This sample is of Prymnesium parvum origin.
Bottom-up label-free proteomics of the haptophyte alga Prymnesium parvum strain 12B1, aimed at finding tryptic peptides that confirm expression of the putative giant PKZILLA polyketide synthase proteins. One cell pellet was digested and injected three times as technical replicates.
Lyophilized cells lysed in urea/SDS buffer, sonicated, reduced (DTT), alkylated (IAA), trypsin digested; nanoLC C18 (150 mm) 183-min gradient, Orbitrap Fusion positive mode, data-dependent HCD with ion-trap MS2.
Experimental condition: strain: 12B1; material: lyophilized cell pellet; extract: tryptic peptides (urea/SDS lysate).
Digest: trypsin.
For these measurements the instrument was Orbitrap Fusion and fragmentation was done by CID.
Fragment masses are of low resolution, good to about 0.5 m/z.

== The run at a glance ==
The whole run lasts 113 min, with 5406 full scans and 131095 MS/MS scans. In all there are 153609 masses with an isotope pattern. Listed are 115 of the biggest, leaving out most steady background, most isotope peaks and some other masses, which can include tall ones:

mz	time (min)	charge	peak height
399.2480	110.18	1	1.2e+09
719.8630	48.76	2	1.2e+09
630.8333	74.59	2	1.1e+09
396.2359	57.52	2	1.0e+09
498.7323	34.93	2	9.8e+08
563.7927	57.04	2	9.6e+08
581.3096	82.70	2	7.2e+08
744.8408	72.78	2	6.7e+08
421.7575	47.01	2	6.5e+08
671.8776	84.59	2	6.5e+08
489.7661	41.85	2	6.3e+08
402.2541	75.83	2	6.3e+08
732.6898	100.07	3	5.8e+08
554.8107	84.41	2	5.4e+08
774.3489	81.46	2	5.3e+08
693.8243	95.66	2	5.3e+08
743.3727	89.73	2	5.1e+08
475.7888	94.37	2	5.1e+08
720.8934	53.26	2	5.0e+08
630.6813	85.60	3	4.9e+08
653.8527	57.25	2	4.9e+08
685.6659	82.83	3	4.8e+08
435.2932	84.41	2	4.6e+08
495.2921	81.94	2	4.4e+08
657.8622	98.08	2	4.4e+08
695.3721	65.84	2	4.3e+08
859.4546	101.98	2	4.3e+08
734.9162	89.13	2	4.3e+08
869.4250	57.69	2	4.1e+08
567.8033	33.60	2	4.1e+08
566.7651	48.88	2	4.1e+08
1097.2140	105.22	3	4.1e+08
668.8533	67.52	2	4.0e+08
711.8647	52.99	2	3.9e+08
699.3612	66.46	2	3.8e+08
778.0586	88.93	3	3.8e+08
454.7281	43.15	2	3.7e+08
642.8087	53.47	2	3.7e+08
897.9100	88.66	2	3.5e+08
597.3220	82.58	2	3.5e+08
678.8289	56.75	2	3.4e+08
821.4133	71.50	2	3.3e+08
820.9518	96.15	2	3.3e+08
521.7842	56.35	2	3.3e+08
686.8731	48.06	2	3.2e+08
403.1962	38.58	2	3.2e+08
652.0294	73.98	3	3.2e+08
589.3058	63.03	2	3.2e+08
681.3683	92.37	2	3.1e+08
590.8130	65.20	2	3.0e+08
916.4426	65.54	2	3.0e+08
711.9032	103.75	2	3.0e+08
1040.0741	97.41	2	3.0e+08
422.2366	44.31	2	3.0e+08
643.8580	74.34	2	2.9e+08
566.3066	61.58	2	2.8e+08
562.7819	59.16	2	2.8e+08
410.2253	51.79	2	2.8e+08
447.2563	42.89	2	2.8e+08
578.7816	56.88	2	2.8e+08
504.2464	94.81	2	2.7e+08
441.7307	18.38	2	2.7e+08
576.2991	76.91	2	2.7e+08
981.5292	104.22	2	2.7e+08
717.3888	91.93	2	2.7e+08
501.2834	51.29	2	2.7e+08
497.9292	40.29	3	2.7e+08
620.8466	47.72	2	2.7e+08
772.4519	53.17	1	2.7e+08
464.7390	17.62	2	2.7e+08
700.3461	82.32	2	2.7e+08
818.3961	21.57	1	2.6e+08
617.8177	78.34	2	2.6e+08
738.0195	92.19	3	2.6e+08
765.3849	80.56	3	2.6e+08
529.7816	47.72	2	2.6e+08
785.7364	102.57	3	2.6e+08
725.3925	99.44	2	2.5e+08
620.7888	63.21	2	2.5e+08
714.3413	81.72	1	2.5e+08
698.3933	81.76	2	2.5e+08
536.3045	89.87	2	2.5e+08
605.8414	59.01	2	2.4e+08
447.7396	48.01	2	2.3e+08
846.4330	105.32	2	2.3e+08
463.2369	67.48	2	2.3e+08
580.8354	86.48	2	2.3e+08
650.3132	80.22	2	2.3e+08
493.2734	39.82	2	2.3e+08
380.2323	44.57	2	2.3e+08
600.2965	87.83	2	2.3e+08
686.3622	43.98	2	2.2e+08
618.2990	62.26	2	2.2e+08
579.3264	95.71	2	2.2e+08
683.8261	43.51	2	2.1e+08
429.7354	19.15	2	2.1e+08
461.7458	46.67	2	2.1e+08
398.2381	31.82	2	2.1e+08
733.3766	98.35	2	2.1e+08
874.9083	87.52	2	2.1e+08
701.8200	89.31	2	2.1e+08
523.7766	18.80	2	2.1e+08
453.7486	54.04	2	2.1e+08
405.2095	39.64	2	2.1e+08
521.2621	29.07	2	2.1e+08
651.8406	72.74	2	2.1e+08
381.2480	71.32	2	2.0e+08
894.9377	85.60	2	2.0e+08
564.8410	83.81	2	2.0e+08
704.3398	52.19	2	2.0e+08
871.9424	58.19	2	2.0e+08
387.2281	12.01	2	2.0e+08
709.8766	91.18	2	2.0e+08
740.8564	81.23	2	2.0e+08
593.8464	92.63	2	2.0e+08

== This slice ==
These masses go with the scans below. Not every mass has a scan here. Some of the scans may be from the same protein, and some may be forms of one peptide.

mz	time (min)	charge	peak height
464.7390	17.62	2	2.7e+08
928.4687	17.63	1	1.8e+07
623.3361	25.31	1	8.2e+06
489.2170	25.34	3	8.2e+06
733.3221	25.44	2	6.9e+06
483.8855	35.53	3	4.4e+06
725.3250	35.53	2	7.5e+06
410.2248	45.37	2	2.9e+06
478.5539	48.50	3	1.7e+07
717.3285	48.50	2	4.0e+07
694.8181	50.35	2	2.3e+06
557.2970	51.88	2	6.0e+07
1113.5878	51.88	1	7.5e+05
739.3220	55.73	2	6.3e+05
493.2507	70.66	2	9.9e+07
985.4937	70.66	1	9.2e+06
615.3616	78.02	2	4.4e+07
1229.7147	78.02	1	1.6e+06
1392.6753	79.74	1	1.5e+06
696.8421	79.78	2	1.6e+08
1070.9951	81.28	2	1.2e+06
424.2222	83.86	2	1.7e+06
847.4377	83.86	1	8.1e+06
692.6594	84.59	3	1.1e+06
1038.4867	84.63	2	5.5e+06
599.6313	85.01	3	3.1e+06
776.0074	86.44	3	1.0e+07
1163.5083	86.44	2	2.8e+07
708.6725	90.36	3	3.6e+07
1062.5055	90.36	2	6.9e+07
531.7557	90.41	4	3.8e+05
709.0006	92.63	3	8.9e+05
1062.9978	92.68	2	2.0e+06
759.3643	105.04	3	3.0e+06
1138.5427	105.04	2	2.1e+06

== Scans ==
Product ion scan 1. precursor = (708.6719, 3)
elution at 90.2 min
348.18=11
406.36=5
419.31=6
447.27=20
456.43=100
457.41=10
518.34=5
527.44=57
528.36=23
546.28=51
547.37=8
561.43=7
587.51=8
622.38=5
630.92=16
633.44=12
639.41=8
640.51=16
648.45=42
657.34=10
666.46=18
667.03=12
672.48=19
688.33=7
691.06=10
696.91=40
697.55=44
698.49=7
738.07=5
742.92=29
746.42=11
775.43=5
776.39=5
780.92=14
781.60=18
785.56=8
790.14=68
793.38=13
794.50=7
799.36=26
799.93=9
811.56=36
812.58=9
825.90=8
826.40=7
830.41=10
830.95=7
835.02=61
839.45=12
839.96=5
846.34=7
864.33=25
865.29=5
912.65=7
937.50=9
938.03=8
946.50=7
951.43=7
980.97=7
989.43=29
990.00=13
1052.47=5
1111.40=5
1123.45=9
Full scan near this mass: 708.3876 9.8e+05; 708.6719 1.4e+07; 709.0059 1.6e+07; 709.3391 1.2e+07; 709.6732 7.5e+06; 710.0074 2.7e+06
Suggested sequence: TMDVVSC(+57.02)ASC(+57.02)TTNGLAPLVK 99%
Source protein: Glyceraldehyde-3-phosphate dehydrogenase (GapC-I, X2DAR9)
Peak labels:
y4: 456.43
y5: 527.44
y6: 640.51
y7: 697.55
y8: 811.56
y8++: 406.36
y9: 912.65
y11++: 587.51
y12++: 630.92
y13++: 666.46
y14++: 746.42
y15++: 790.14
y16++: 839.45
y18++: 946.50
b3: 348.18
b4: 447.27
b5: 546.28
b6: 633.44
b7: 793.38
b8: 864.33
b9: 951.43
b10: 1111.40
b12++: 657.34
b14++: 742.92
b15++: 799.36
b16++: 835.02
b19++: 989.43
y15-H2O++: 780.92
y18-H2O++: 937.50
b7-H2O: 775.43
b8-H2O: 846.34
b12-H2O++: 648.45
b16-H2O++: 825.90
a5: 518.34
y4 isotope: 457.41
y7 isotope: 698.49
y8 isotope: 812.58
b8 isotope: 865.29

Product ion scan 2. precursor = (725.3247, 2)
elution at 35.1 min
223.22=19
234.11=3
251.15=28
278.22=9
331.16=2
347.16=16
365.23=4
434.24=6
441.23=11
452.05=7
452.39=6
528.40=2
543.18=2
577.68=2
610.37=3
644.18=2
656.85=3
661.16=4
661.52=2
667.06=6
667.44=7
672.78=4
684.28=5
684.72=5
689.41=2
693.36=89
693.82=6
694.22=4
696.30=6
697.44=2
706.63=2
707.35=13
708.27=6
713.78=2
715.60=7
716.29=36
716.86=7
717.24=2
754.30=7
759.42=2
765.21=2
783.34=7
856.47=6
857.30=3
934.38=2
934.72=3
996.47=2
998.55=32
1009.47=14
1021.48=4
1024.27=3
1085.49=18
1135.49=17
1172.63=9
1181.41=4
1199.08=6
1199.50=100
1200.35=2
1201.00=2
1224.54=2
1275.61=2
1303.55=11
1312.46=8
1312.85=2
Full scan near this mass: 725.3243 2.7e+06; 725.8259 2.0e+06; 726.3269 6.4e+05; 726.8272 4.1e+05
Suggested sequence: HINSPM(+15.99)SPEYMK 99%
Source protein: Glyceraldehyde-3-phosphate dehydrogenase (GapC-I, X2DAR9)
Peak labels:
y2: 278.22
y3: 441.23
y5: 667.44
y6: 754.30
y8: 998.55
y9: 1085.49
y10: 1199.50
y11++: 656.85
b2: 251.15
b3: 365.23
b6: 696.30
b7: 783.34
b9: 1009.47
b10: 1172.63
b11: 1303.55
y10-H2O: 1181.41
b3-H2O: 347.16
b4-H2O: 434.24
a2: 223.22
precursor-H2O++: 716.29
b6 isotope: 697.44
y10 isotope: 1200.35

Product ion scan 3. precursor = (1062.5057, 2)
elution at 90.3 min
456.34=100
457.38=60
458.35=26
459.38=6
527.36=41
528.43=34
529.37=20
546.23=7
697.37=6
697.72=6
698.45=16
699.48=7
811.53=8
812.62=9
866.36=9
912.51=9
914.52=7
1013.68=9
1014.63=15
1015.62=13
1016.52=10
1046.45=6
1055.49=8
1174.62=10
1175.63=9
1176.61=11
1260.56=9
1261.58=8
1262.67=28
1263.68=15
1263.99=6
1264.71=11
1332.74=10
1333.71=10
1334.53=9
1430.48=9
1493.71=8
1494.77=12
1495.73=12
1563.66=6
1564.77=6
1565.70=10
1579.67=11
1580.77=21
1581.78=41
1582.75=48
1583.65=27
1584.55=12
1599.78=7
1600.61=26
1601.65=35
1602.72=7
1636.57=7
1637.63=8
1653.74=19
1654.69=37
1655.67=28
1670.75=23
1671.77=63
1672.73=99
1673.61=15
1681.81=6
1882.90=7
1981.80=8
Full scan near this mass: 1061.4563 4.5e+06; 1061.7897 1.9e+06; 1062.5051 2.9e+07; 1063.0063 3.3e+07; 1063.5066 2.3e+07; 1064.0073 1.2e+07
The same neutral mass as scan 1, at another charge and at about the same time. The peaks in common include that scan's b5, y4, y5, y7, y8 and y9.
Suggested sequence: TMDVVSC(+57.02)ASC(+57.02)TTNGLAPLVK 90%
Source protein: Glyceraldehyde-3-phosphate dehydrogenase (GapC-I, X2DAR9)
Peak labels:
y4: 456.34
y5: 527.36
y7: 697.37
y8: 811.53
y9: 912.51
y10: 1013.68
y12: 1260.56
b5: 546.23
b15-H2O: 1579.67
b15-NH3: 1580.77
y12 isotope: 1261.58

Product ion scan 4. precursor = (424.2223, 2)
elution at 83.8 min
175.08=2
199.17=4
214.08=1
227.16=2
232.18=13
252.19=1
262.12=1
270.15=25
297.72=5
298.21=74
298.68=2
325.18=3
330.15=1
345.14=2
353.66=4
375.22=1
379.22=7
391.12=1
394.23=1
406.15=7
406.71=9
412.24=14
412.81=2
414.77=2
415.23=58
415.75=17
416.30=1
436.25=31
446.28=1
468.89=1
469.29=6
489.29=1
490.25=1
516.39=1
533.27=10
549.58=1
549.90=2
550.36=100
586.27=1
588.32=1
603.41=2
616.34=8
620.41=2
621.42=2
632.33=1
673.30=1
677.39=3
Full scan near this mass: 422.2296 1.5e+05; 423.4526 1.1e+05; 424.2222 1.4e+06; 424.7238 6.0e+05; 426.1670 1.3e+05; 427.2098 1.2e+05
Suggested sequence: (+27.99)-LGVNGFGR 90%
Source protein: Glyceraldehyde-3-phosphate dehydrogenase (GapC-I, X2DAR9)
Peak labels:
y2: 232.18
y3: 379.22
y4: 436.25
y5: 550.36
y6++: 325.18
y7++: 353.66
b2: 199.17
b3: 298.21
b4: 412.24
b5: 469.29
b6: 616.34
y5-NH3: 533.27
a3: 270.15
precursor-H2O++: 415.23

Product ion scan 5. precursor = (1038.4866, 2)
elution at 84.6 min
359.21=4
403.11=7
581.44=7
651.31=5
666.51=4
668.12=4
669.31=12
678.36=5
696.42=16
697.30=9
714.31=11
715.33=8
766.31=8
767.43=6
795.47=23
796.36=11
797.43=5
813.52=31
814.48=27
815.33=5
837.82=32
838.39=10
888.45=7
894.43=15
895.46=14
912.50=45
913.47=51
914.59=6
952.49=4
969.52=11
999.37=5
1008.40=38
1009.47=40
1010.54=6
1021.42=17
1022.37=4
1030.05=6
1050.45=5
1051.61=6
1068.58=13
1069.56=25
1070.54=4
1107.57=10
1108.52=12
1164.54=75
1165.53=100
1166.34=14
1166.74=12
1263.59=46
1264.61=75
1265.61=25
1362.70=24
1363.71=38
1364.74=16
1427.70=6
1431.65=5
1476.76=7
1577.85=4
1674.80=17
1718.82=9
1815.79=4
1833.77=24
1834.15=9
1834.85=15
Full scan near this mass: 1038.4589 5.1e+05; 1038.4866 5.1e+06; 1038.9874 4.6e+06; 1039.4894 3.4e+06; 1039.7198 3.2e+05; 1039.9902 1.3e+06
Suggested sequence: DADTPTLVVGVNQDEYDPK 99%
Source protein: Glyceraldehyde-3-phosphate dehydrogenase (GapC-I, X2DAR9)
Peak labels:
y3: 359.21
y5: 651.31
y6: 766.31
y7: 894.43
y8: 1008.40
y9: 1107.57
y10: 1164.54
y11: 1263.59
y12: 1362.70
y15++: 837.82
b4: 403.11
b7: 714.31
b8: 813.52
b9: 912.50
b10: 969.52
b11: 1068.58
b7-H2O: 696.42
b8-H2O: 795.47
b10-NH3: 952.49
b11-H2O: 1050.45
b11-NH3: 1051.61
b12-NH3: 1165.53
b17-NH3: 1815.79
b7-H2O isotope: 697.30
b8-H2O isotope: 796.36
b12-NH3 isotope: 1166.34

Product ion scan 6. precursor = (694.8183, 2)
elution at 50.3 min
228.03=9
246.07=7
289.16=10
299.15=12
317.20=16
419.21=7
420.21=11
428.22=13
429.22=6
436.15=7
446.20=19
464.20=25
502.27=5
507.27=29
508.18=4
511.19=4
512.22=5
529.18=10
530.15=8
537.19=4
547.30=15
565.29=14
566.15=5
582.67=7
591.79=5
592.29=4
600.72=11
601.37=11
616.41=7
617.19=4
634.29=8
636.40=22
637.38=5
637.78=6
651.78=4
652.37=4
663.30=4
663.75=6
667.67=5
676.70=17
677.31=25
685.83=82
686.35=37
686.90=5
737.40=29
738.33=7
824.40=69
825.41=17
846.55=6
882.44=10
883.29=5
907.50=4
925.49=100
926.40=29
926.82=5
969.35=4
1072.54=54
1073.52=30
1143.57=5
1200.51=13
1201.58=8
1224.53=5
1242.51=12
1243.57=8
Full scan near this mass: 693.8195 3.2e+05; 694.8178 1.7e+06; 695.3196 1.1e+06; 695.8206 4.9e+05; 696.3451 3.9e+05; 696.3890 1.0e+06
Suggested sequence: STGAFTSTESC(+57.02)LK 99%
Source protein: Glyceraldehyde-3-phosphate dehydrogenase (GapC-I, X2DAR9)
Peak labels:
y3: 420.21
y4: 507.27
y5: 636.40
y6: 737.40
y7: 824.40
y8: 925.49
y9: 1072.54
y10: 1143.57
y11: 1200.51
y11++: 600.72
b3: 246.07
b4: 317.20
b5: 464.20
b6: 565.29
b7: 652.37
b9: 882.44
b10: 969.35
b12: 1242.51
y8-H2O: 907.50
b3-H2O: 228.03
b4-H2O: 299.15
b5-H2O: 446.20
b6-H2O: 547.30
b7-H2O: 634.29
b12-H2O: 1224.53
a4: 289.16
a5: 436.15
precursor-H2O++: 685.83
y4 isotope: 508.18
b6 isotope: 566.15
y5 isotope: 637.38
y6 isotope: 738.33
y7 isotope: 825.41
b9 isotope: 883.29
y8 isotope: 926.40
y9 isotope: 1073.52
y11 isotope: 1201.58
b12 isotope: 1243.57

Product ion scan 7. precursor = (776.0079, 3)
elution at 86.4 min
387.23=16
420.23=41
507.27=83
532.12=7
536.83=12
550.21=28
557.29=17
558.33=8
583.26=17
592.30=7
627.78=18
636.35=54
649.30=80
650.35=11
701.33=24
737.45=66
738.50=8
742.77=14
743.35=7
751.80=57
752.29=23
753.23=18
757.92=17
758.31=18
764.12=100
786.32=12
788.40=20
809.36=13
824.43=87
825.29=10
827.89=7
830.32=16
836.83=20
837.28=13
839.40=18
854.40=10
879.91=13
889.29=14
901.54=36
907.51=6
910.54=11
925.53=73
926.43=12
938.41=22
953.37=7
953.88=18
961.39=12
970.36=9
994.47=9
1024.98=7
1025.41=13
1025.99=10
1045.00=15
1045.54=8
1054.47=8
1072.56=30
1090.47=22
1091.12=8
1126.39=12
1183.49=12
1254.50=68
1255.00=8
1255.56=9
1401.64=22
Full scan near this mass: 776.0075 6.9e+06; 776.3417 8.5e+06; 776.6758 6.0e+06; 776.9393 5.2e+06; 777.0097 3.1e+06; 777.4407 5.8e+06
Relative to scan 6, this peptide measures about 937.38 Da heavier. Recurring here: that scan's y3, y4, y5, y6, y7, y8 and y9. Moved by the same mass: scan 6's b3 to 1183.49 (b11 here), b4 to 1254.50 (b12 here), b5 to 1401.64 (b13 here).
Suggested sequence: TGVEYVC(+57.02)ESTGAFTSTESC(+57.02)LK 99%
Source protein: Glyceraldehyde-3-phosphate dehydrogenase (GapC-I, X2DAR9)
Peak labels:
y3: 420.23
y4: 507.27
y5: 636.35
y6: 737.45
y7: 824.43
y8: 925.53
y9: 1072.56
y9++: 536.83
y15++: 839.40
y16++: 889.29
y17++: 970.36
b4: 387.23
b5: 550.21
b6: 649.30
b7: 809.36
b8: 938.41
b9: 1025.41
b11: 1183.49
b12: 1254.50
b12++: 627.78
b13: 1401.64
b13++: 701.33
b14++: 751.80
b17++: 910.54
b18++: 953.88
b20++: 1090.47
y8-H2O: 907.51
y9-H2O: 1054.47
y16-H2O++: 879.91
b5-H2O: 532.12
b11-H2O++: 583.26
b15-H2O++: 786.32
b17-H2O++: 901.54
b19-H2O++: 1024.98
b6 isotope: 650.35
y6 isotope: 738.50
y7 isotope: 825.29
y8 isotope: 926.43

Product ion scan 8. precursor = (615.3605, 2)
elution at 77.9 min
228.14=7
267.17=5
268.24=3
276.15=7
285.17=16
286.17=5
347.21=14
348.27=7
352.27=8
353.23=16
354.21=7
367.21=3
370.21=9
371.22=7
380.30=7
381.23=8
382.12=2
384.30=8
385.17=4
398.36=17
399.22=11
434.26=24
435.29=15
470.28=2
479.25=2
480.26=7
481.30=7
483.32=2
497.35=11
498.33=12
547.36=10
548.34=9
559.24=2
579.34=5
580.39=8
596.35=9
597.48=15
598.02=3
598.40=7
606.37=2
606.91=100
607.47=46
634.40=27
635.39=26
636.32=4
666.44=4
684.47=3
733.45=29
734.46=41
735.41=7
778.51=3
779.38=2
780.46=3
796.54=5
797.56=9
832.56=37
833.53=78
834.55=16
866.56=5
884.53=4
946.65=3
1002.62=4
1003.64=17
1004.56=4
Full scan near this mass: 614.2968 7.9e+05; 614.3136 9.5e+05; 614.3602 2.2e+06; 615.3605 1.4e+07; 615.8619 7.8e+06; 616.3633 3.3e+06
Suggested sequence: INGIVVSLSATR 98%
Source protein: Glyceraldehyde-3-phosphate dehydrogenase (GapC-I, X2DAR9)
Peak labels:
y2: 276.15
y3: 347.21
y4: 434.26
y5: 547.36
y6: 634.40
y7: 733.45
y7++: 367.21
y8: 832.56
y10: 1002.62
b2: 228.14
b3: 285.17
b4: 398.36
b5: 497.35
b6: 596.35
b8: 796.54
b3-H2O: 267.17
b4-H2O: 380.30
b4-NH3: 381.23
b5-H2O: 479.25
b5-NH3: 480.26
b6-NH3: 579.34
b7-NH3: 666.44
b8-H2O: 778.51
b9-NH3: 866.56
a4: 370.21
precursor-H2O++: 606.37
b4-NH3 isotope: 382.12

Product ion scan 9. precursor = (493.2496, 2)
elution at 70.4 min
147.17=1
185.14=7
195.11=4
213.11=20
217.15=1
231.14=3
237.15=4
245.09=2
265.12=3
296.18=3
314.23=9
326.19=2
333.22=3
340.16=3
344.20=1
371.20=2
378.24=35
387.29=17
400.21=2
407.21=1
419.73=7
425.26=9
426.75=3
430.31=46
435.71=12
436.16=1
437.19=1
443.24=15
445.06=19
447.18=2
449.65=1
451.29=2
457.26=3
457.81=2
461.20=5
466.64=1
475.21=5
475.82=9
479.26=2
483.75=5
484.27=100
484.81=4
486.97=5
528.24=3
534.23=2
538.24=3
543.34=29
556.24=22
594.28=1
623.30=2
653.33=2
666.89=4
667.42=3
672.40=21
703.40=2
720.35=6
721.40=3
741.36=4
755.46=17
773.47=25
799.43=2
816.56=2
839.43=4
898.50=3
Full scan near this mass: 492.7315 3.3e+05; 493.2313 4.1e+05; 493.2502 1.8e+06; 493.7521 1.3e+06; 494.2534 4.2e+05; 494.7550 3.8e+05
Suggested sequence: DPTEIPWK 99%
Source protein: Glyceraldehyde-3-phosphate dehydrogenase (GapC-I, X2DAR9)
Peak labels:
y1: 147.17
y2: 333.22
y3: 430.31
y4: 543.34
y5: 672.40
y6: 773.47
y6++: 387.29
y7++: 435.71
b2: 213.11
b3: 314.23
b4: 443.24
b5: 556.24
b6: 653.33
b7: 839.43
y6-H2O: 755.46
y6-H2O++: 378.24
b2-H2O: 195.11
b3-H2O: 296.18
b4-H2O: 425.26
b5-H2O: 538.24
a2: 185.14
precursor-H2O++: 484.27

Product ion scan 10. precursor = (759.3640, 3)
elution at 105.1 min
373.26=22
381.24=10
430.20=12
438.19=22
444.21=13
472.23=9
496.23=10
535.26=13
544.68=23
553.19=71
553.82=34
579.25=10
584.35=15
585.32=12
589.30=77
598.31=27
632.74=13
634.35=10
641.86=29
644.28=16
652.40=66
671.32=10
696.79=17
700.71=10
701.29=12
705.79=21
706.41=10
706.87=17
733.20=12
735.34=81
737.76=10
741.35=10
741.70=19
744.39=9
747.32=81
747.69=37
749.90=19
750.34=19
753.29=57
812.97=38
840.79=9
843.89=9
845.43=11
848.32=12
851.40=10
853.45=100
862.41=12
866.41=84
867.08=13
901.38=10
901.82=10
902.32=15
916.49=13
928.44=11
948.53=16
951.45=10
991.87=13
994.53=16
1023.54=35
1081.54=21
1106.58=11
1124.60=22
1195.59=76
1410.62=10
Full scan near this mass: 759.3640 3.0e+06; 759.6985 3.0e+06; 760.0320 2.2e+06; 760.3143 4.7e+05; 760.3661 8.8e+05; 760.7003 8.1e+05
Suggested sequence: (-17.03)-QGLMTTVHATTASQLTVDGSM(+15.99)K 99%
Source protein: Glyceraldehyde-3-phosphate dehydrogenase (GapC-I, X2DAR9)
Peak labels:
y3: 381.24
y4: 438.19
y5: 553.19
y6: 652.40
y7: 753.29
y8: 866.41
y9: 994.53
y10: 1081.54
b8: 851.40
b10: 1023.54
b11: 1124.60
b12: 1195.59
b13++: 641.86
b14: 1410.62
b14++: 705.79
b16++: 812.97
b17++: 862.41
b19++: 948.53
b20++: 991.87
y5-H2O: 535.26
y7-H2O: 735.34
b5-H2O: 496.23
b11-H2O: 1106.58
b11-H2O++: 553.82
b12-H2O++: 589.30
b17-H2O++: 853.45
b12++ or b6-NH3: 598.31

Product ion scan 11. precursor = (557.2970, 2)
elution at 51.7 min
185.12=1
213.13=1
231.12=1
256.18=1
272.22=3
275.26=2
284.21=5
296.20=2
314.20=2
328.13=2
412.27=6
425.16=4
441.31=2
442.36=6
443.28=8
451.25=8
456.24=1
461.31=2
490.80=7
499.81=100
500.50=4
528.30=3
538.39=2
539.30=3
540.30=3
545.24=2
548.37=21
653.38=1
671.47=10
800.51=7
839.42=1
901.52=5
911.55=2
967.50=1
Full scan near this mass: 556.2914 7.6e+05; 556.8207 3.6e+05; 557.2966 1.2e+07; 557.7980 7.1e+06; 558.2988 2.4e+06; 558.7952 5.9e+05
Relative to scan 9, the neutral mass is about 128.09 Da heavier. Recurring here: scan 9's b2, b3 and b7. Shifted by that mass: scan 9's y1 to 275.26 (y2 here), y2 to 461.31 (y3 here), y4 to 671.47 (y5 here), y5 to 800.51 (y6 here), y6 to 901.52 (y7 here).
Suggested sequence: DPTEIPWKK 99%
Source protein: Glyceraldehyde-3-phosphate dehydrogenase (GapC-I, X2DAR9)
Peak labels:
y2: 275.26
y3: 461.31
y5: 671.47
y6: 800.51
y7: 901.52
y7++: 451.25
y8++: 499.81
b2: 213.13
b3: 314.20
b7: 839.42
b8: 967.50
y7-H2O++: 442.36
y8-H2O++: 490.80
b3-H2O: 296.20
b4-H2O: 425.16
b5-NH3: 539.30
a2: 185.12
a5: 528.30
precursor-H2O++: 548.37

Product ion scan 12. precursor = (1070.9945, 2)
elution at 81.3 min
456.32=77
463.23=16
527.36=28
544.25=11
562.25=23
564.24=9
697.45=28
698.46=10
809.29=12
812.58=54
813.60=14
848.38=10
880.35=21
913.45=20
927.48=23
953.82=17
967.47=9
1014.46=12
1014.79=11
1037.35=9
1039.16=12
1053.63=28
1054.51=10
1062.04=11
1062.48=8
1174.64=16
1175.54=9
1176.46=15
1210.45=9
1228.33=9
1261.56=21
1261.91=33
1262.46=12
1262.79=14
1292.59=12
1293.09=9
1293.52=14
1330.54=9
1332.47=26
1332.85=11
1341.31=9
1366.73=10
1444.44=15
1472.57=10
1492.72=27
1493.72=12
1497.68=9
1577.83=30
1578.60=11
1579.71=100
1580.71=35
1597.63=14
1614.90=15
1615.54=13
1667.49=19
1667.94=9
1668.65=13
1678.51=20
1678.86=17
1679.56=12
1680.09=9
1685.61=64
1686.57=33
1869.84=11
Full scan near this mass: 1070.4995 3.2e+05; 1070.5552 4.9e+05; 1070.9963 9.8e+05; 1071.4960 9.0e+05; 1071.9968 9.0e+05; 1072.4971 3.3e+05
Compared with scan 3, this peptide measures about 16.98 Da heavier. Recurring here: that scan's y4, y5 and y7.
Suggested sequence: TM(+15.99)DVVSC(+57.02)ASC(+57.02)TTN(+0.98)GLAPLVK 98%
Source protein: Glyceraldehyde-3-phosphate dehydrogenase (GapC-I, X2DAR9)
Peak labels:
y4: 456.32
y5: 527.36
y7: 697.45
y8: 812.58
y9: 913.45
y10: 1014.46
y11: 1174.64
y12: 1261.56
y14: 1492.72
y15: 1579.71
y16: 1678.86
b4: 463.23
b5: 562.25
b7: 809.29
b8: 880.35
b9: 967.47
b11: 1228.33
b13: 1444.44
b16: 1685.61
b5-H2O: 544.25
b11-H2O: 1210.45
b15-NH3: 1597.63
precursor-H2O++: 1062.04
y7 isotope: 698.46
y8 isotope: 813.60
y11 isotope: 1175.54
y14 isotope: 1493.72
y15 isotope: 1580.71
b16 isotope: 1686.57

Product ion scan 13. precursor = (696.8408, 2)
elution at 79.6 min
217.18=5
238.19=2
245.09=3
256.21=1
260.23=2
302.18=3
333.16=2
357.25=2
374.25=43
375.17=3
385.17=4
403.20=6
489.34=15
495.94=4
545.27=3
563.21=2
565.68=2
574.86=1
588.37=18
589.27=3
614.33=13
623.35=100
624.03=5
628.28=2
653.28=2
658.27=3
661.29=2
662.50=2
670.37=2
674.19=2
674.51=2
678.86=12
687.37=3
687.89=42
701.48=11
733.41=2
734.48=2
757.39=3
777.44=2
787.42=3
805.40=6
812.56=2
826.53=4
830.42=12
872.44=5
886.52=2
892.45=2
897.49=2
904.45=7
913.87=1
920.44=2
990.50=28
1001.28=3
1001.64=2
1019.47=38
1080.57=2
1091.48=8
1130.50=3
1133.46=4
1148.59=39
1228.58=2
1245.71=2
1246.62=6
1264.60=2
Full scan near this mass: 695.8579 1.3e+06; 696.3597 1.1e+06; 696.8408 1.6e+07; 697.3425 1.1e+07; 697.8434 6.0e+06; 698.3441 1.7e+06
Suggested sequence: FPGTC(+57.02)EIVDGGLK 99%
Source protein: Glyceraldehyde-3-phosphate dehydrogenase (GapC-I, X2DAR9)
Peak labels:
y2: 260.23
y4: 374.25
y5: 489.34
y6: 588.37
y7: 701.48
y8: 830.42
y9: 990.50
y9++: 495.94
y10: 1091.48
y11: 1148.59
y12: 1245.71
y12++: 623.35
b2: 245.09
b3: 302.18
b4: 403.20
b5: 563.21
b7: 805.40
b8: 904.45
b9: 1019.47
b11: 1133.46
b12: 1246.62
y8-H2O: 812.56
y11-H2O: 1130.50
y12-H2O++: 614.33
b4-H2O: 385.17
b5-H2O: 545.27
b7-H2O: 787.42
a2: 217.18
precursor-H2O++: 687.89
y6 isotope: 589.27

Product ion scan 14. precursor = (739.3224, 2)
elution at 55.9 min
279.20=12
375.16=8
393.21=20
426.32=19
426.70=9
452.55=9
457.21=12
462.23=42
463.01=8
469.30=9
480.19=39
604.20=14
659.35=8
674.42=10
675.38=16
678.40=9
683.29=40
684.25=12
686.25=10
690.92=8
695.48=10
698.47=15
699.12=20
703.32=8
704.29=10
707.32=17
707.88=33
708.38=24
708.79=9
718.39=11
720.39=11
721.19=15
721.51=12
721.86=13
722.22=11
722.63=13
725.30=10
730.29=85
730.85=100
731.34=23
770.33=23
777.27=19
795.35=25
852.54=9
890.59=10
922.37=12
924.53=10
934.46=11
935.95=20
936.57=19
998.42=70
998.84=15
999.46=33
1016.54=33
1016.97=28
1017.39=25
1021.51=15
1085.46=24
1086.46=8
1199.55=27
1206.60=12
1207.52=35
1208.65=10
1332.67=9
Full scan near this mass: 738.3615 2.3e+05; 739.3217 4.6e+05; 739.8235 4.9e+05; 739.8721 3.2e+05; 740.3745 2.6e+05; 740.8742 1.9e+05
Compared with scan 2, the neutral mass is about 28.00 Da heavier. Recurring here: scan 2's y8, y9 and y10. Moved by the same mass: scan 2's b2 to 279.20, b3 to 393.21.
Suggested sequence: (+27.99)-HINSPMSPEYM(+15.99)K 80%; alternatively something unlisted 20%
Source protein: Glyceraldehyde-3-phosphate dehydrogenase (GapC-I, X2DAR9), if the peptide is right
Peak labels:
y3: 457.21
y5: 683.29
y6: 770.33
y8: 998.42
y9: 1085.46
y10: 1199.55
b2: 279.20
b3: 393.21
b4: 480.19
b6: 708.38
b7: 795.35
b9: 1021.51
b3-H2O: 375.16
b4-H2O: 462.23
b7-H2O: 777.27
precursor-H2O++: 730.29
y5 isotope: 684.25
y9 isotope: 1086.46

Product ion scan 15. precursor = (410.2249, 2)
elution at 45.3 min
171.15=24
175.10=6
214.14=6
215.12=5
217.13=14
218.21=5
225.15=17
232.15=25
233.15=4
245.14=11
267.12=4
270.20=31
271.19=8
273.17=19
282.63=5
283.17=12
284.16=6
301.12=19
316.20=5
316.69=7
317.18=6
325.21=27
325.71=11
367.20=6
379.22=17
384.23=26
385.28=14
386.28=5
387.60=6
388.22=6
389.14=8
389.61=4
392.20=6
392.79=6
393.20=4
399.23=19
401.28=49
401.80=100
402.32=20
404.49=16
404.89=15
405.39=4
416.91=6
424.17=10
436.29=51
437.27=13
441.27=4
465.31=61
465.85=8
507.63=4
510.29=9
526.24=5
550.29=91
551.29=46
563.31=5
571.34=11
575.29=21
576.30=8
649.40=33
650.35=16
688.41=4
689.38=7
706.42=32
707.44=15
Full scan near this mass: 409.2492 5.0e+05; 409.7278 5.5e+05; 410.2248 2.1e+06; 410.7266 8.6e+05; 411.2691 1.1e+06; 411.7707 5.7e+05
Compared with scan 4, the neutral mass is about 27.99 Da lighter. Shared peaks include scan 4's y2, y3, y4, y5 and y6++. Shifted by that mass: that scan's b2 to 171.15, b3 to 270.20, b4 to 384.23, b5 to 441.27.
Suggested sequence: LGVNGFGR 99%
Source protein: Glyceraldehyde-3-phosphate dehydrogenase (GapC-I, X2DAR9)
Peak labels:
y1: 175.10
y2: 232.15
y3: 379.22
y4: 436.29
y5: 550.29
y6: 649.40
y6++: 325.21
y7: 706.42
b2: 171.15
b3: 270.20
b4: 384.23
b5: 441.27
y2-H2O: 214.14
y7-H2O: 688.41
y7-NH3: 689.38
b4-NH3: 367.20
b5-NH3: 424.17
b6-NH3: 571.34
precursor-H2O++: 401.28
y4 isotope: 437.27
y6 isotope: 650.35
y7 isotope: 707.44

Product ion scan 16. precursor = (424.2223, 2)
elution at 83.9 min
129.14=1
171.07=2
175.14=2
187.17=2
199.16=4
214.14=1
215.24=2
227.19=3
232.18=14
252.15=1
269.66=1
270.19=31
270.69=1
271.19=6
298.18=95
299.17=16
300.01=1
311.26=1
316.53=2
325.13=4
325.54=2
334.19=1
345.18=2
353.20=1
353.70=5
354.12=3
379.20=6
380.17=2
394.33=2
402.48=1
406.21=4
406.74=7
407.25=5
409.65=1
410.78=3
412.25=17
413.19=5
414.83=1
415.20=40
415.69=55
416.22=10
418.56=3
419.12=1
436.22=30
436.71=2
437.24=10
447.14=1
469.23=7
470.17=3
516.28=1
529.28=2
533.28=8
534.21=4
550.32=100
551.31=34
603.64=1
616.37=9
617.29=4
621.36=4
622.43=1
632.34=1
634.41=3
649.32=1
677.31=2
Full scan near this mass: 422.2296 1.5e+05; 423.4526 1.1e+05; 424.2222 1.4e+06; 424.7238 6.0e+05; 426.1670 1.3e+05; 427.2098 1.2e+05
Same precursor as scan 4 and at about the same time. The peaks in common include scan 4's b4, b5, b6, y2, y3, y4, y5 and y7++.
Suggested sequence: (+27.99)-LGVNGFGR 90%
Source protein: Glyceraldehyde-3-phosphate dehydrogenase (GapC-I, X2DAR9)
Peak labels:
y1: 175.14
y2: 232.18
y3: 379.20
y4: 436.22
y5: 550.32
y7++: 353.70
b2: 199.16
b3: 298.18
b4: 412.25
b5: 469.23
b6: 616.37
y5-NH3: 533.28
a3: 270.19
precursor-H2O++: 415.69
y3 isotope: 380.17
b4 isotope: 413.19
b5 isotope: 470.17
y5 isotope: 551.31
b6 isotope: 617.29

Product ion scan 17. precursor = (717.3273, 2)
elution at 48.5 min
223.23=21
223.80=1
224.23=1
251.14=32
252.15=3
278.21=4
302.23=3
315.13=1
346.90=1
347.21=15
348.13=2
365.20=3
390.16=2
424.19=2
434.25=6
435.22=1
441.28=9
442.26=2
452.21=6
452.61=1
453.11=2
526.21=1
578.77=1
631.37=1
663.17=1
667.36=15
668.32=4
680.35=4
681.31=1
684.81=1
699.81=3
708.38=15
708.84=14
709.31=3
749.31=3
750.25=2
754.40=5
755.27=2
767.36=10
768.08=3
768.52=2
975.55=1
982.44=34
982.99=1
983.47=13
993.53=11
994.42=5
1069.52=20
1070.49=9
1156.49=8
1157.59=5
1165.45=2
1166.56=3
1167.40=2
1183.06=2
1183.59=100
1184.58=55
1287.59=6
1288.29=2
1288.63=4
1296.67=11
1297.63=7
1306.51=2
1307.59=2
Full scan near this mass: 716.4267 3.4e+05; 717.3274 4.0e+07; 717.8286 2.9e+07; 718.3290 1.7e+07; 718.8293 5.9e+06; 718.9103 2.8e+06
Relative to scan 2, this peptide measures about 15.99 Da lighter. Recurring here: scan 2's b2, b3, y2, y3, y5 and y6. Moved by the same mass: scan 2's b6 to 680.35, b7 to 767.36, b9 to 993.53, b10 to 1156.49, b11 to 1287.59.
Suggested sequence: HINSPMSPEYMK 99%
Source protein: Glyceraldehyde-3-phosphate dehydrogenase (GapC-I, X2DAR9)
Peak labels:
y2: 278.21
y3: 441.28
y5: 667.36
y6: 754.40
y8: 982.44
y9: 1069.52
y10: 1183.59
y11: 1296.67
b2: 251.14
b3: 365.20
b4: 452.21
b6: 680.35
b7: 767.36
b9: 993.53
b10: 1156.49
b11: 1287.59
y10-H2O: 1165.45
y10-NH3: 1166.56
b3-H2O: 347.21
b4-H2O: 434.25
b7-H2O: 749.31
a2: 223.23
precursor-H2O++: 708.38
y3 isotope: 442.26
y5 isotope: 668.32
b6 isotope: 681.31
b7-H2O isotope: 750.25
y6 isotope: 755.27
b9 isotope: 994.42
y9 isotope: 1070.49
b10 isotope: 1157.59
y10-NH3 isotope: 1167.40
y10 isotope: 1184.58
y11 isotope: 1297.63

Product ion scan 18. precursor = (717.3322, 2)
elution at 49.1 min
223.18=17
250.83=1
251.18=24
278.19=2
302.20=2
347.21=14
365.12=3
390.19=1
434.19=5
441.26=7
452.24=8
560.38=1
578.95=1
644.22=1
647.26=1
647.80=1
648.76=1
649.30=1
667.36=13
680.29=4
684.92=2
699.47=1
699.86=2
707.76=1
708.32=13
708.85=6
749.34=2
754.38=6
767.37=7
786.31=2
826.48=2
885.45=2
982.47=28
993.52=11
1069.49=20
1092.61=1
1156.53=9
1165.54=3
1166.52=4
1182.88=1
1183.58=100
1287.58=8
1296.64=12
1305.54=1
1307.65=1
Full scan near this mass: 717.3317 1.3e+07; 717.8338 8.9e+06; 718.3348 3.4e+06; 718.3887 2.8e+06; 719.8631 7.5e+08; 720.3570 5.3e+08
Same precursor as scan 17. Recurring here: that scan's y2, y3, y5, y6, y8, y9, y10 and y11.
Suggested sequence: HINSPMSPEYMK 90%
Source protein: Glyceraldehyde-3-phosphate dehydrogenase (GapC-I, X2DAR9)
Peak labels:
y2: 278.19
y3: 441.26
y5: 667.36
y6: 754.38
y8: 982.47
y9: 1069.49
y10: 1183.58
y11: 1296.64
b2: 251.18
b3: 365.12
b4: 452.24
b6: 680.29
b7: 767.37
b9: 993.52
b10: 1156.53
b11: 1287.58
y10-H2O: 1165.54
y10-NH3: 1166.52
b3-H2O: 347.21
b7-H2O: 749.34
a2: 223.18
precursor-H2O++: 708.32

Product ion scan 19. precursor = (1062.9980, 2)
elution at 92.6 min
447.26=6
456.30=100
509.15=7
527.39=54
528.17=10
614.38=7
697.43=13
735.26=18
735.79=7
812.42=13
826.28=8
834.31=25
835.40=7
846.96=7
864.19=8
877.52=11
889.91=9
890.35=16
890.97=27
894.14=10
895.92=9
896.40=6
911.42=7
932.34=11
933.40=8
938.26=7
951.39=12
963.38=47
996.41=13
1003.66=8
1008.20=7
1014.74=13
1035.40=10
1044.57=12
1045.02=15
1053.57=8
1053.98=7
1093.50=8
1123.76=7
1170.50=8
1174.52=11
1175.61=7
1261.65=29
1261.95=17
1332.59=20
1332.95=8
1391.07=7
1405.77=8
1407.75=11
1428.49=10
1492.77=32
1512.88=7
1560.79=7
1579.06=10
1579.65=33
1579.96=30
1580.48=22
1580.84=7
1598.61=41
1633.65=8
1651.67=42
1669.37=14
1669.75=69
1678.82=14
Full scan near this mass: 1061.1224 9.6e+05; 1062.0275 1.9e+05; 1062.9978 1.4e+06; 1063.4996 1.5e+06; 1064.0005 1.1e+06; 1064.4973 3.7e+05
Compared with scan 3, this peptide measures about 0.98 Da heavier. The peaks in common include that scan's y4, y5 and y7.
Suggested sequence: TMDVVSC(+57.02)ASC(+57.02)TTN(+0.98)GLAPLVK 99%
Source protein: Glyceraldehyde-3-phosphate dehydrogenase (GapC-I, X2DAR9)
Peak labels:
y4: 456.30
y5: 527.39
y7: 697.43
y8: 812.42
y10: 1014.74
y11: 1174.52
y12: 1261.65
y13: 1332.59
y14: 1492.77
y15: 1579.65
y16: 1678.82
y17++: 889.91
b4: 447.26
b8: 864.19
b9: 951.39
b13: 1428.49
b15: 1598.61
b16: 1669.75
y9-NH3: 896.40
y19-H2O++: 1003.66
b10-H2O: 1093.50
b16-H2O: 1651.67
precursor-H2O++: 1053.98
y11 isotope: 1175.61

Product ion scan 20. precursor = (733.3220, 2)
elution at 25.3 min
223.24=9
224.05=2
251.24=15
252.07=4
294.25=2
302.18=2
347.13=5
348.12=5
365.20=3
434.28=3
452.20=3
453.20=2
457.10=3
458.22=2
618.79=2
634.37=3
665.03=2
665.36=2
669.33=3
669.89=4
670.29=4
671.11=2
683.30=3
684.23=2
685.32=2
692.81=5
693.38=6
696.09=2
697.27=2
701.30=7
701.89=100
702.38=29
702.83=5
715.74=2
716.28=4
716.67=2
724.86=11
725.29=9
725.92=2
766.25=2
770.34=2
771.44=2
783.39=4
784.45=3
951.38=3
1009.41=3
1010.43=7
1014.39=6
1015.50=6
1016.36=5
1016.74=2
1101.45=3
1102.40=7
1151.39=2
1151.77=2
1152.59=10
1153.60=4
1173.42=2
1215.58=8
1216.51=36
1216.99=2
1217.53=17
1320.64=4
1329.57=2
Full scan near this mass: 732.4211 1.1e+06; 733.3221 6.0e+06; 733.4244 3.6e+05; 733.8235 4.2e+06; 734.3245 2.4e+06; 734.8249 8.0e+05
Relative to scan 2, the neutral mass is about 15.99 Da heavier. Recurring here: scan 2's b2, b3, b7 and b9. Shifted by that mass: that scan's y2 to 294.25, y3 to 457.10, y5 to 683.30, y6 to 770.34, y8 to 1014.39.
Suggested sequence: HINSPM(+15.99)SPEYM(+15.99)K 99%
Source protein: Glyceraldehyde-3-phosphate dehydrogenase (GapC-I, X2DAR9)
Peak labels:
y2: 294.25
y3: 457.10
y5: 683.30
y6: 770.34
y8: 1014.39
y9: 1101.45
y10: 1215.58
b2: 251.24
b3: 365.20
b4: 452.20
b7: 783.39
b9: 1009.41
b3-H2O: 347.13
b4-H2O: 434.28
a2: 223.24
precursor-NH3++: 725.29

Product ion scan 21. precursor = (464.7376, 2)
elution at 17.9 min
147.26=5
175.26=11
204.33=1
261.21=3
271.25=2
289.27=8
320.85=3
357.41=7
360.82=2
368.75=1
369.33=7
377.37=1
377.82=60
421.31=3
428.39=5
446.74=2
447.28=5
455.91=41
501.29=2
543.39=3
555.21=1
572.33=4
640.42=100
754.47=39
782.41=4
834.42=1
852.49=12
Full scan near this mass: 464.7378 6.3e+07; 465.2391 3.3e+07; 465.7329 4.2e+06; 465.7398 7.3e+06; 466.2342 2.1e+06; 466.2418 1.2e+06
Suggested sequence: SSNPDAPIK 99%
Source protein: Glyceraldehyde-3-phosphate dehydrogenase (GapC-I, X2DAR9)
Peak labels:
y3: 357.41
y4: 428.39
y5: 543.39
y6: 640.42
y6++: 320.85
y7: 754.47
y7++: 377.82
y8++: 421.31
b2: 175.26
b3: 289.27
b5: 501.29
b6: 572.33
b8: 782.41
b3-H2O: 271.25
a3: 261.21
precursor-H2O++: 455.91

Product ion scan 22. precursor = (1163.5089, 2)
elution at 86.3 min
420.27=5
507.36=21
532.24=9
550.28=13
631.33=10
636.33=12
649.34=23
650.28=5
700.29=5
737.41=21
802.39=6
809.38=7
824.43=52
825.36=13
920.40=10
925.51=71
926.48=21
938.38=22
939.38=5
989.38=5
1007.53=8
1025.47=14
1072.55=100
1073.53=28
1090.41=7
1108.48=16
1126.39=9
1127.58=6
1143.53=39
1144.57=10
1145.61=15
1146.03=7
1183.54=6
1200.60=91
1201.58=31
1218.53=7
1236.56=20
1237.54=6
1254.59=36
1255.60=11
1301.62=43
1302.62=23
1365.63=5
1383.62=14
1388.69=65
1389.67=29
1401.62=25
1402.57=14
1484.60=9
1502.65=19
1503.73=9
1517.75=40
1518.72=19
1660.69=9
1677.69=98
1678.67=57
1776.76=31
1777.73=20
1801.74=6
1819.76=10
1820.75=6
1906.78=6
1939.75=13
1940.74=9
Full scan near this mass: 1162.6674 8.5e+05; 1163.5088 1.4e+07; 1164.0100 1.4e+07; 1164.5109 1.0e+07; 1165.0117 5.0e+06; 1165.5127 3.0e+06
The same neutral mass as scan 7, in a different charge state and at about the same time. Shared peaks include that scan's b13, y3, y4, y5, y6, y7, y8 and y9.
Suggested sequence: TGVEYVC(+57.02)ESTGAFTSTESC(+57.02)LK 99%
Source protein: Glyceraldehyde-3-phosphate dehydrogenase (GapC-I, X2DAR9)
Peak labels:
y3: 420.27
y4: 507.36
y5: 636.33
y6: 737.41
y7: 824.43
y8: 925.51
y9: 1072.55
y10: 1143.53
y11: 1200.60
y12: 1301.62
y13: 1388.69
y14: 1517.75
y15: 1677.69
y16: 1776.76
y17: 1939.75
b5: 550.28
b6: 649.34
b7: 809.38
b8: 938.38
b9: 1025.47
b10: 1126.39
b12: 1254.59
b13: 1401.62
b14: 1502.65
b17: 1819.76
b18: 1906.78
y15-NH3: 1660.69
b5-H2O: 532.24
b6-H2O: 631.33
b8-H2O: 920.40
b9-H2O: 1007.53
b10-H2O: 1108.48
b12-H2O: 1236.56
b13-H2O: 1383.62
b14-H2O: 1484.60
b17-H2O: 1801.74
b6 isotope: 650.28
y7 isotope: 825.36
y8 isotope: 926.48
b8 isotope: 939.38
y9 isotope: 1073.53
b10 isotope: 1127.58
y10 isotope: 1144.57
y11 isotope: 1201.58
b12-H2O isotope: 1237.54
b12 isotope: 1255.60
y12 isotope: 1302.62
y13 isotope: 1389.67
b13 isotope: 1402.57
b14 isotope: 1503.73
y14 isotope: 1518.72
y15 isotope: 1678.67
y16 isotope: 1777.73
b17 isotope: 1820.75
y17 isotope: 1940.74

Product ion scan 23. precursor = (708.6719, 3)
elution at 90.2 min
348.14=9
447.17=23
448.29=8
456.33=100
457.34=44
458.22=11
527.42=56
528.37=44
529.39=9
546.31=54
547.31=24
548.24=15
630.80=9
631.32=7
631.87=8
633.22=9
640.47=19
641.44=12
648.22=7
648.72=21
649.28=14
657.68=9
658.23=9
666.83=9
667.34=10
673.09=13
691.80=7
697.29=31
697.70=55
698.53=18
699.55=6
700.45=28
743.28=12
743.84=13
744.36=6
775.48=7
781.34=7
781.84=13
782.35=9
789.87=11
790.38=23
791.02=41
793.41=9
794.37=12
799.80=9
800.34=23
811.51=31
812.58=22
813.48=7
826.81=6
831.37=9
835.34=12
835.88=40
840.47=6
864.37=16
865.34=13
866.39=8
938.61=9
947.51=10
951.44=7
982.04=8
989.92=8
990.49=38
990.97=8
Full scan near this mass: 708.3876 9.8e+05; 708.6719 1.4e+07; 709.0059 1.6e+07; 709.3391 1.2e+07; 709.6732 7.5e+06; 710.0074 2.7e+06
Same precursor as scan 1 and at about the same time. The peaks in common include that scan's y4, y5, y6, y7, y8, y12++, y13++ and y15++.
Suggested sequence: TMDVVSC(+57.02)ASC(+57.02)TTNGLAPLVK 99%
Source protein: Glyceraldehyde-3-phosphate dehydrogenase (GapC-I, X2DAR9)
Peak labels:
y4: 456.33
y5: 527.42
y6: 640.47
y7: 697.29
y8: 811.51
y12++: 630.80
y13++: 666.83
y15++: 789.87
b3: 348.14
b4: 447.17
b5: 546.31
b6: 633.22
b8: 864.37
b9: 951.44
b14++: 743.28
b15++: 799.80
b16++: 835.34
b12-H2O++: 648.22
b7 or y8-H2O: 793.41
b4 isotope: 448.29
b5 isotope: 547.31

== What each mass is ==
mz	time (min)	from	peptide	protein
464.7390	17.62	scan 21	SSNPDAPIK	GapC-I
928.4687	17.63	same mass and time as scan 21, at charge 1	SSNPDAPIK	GapC-I
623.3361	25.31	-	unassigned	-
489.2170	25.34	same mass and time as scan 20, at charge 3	HINSPM(+15.99)SPEYM(+15.99)K	GapC-I
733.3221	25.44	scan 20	HINSPM(+15.99)SPEYM(+15.99)K	GapC-I
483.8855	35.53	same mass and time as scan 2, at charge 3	HINSPM(+15.99)SPEYMK	GapC-I
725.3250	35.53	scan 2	HINSPM(+15.99)SPEYMK	GapC-I
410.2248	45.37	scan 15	LGVNGFGR	GapC-I
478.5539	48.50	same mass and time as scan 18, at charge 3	HINSPMSPEYMK	GapC-I
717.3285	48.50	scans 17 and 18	HINSPMSPEYMK	GapC-I
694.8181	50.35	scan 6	STGAFTSTESC(+57.02)LK	GapC-I
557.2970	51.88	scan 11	DPTEIPWKK	GapC-I
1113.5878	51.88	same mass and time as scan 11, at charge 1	DPTEIPWKK	GapC-I
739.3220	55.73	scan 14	(+27.99)-HINSPMSPEYM(+15.99)K (uncertain)	GapC-I, if the peptide is right
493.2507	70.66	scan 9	DPTEIPWK	GapC-I
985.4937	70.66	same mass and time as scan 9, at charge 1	DPTEIPWK	GapC-I
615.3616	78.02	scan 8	INGIVVSLSATR	GapC-I
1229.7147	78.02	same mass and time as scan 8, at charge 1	INGIVVSLSATR	GapC-I
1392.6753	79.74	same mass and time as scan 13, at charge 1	FPGTC(+57.02)EIVDGGLK	GapC-I
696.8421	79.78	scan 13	FPGTC(+57.02)EIVDGGLK	GapC-I
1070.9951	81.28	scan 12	TM(+15.99)DVVSC(+57.02)ASC(+57.02)TTN(+0.98)GLAPLVK	GapC-I
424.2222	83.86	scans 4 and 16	(+27.99)-LGVNGFGR	GapC-I
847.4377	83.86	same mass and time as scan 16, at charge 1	(+27.99)-LGVNGFGR	GapC-I
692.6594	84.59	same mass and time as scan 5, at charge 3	DADTPTLVVGVNQDEYDPK	GapC-I
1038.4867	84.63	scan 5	DADTPTLVVGVNQDEYDPK	GapC-I
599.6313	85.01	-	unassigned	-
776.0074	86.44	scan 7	TGVEYVC(+57.02)ESTGAFTSTESC(+57.02)LK	GapC-I
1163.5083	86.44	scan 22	TGVEYVC(+57.02)ESTGAFTSTESC(+57.02)LK	GapC-I
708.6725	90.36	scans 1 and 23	TMDVVSC(+57.02)ASC(+57.02)TTNGLAPLVK	GapC-I
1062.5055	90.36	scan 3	TMDVVSC(+57.02)ASC(+57.02)TTNGLAPLVK	GapC-I
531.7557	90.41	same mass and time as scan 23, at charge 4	TMDVVSC(+57.02)ASC(+57.02)TTNGLAPLVK	GapC-I
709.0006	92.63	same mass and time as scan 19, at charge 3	TMDVVSC(+57.02)ASC(+57.02)TTN(+0.98)GLAPLVK	GapC-I
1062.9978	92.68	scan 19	TMDVVSC(+57.02)ASC(+57.02)TTN(+0.98)GLAPLVK	GapC-I
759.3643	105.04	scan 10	(-17.03)-QGLMTTVHATTASQLTVDGSM(+15.99)K	GapC-I
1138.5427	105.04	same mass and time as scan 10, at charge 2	(-17.03)-QGLMTTVHATTASQLTVDGSM(+15.99)K	GapC-I

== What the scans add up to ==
- Scans 1, 2, 3, 4, 5, 6, 7, 8, 9, 10, 11, 12, 13, 15, 16, 17, 18, 19, 20, 21, 22 and 23: 12 peptides of Glyceraldehyde-3-phosphate dehydrogenase (GapC-I, X2DAR9). These scans cover residues 41-57, 76-87, 99-153, 170-208 and 218-239 of its 392 residues. Scan 14 may belong here too.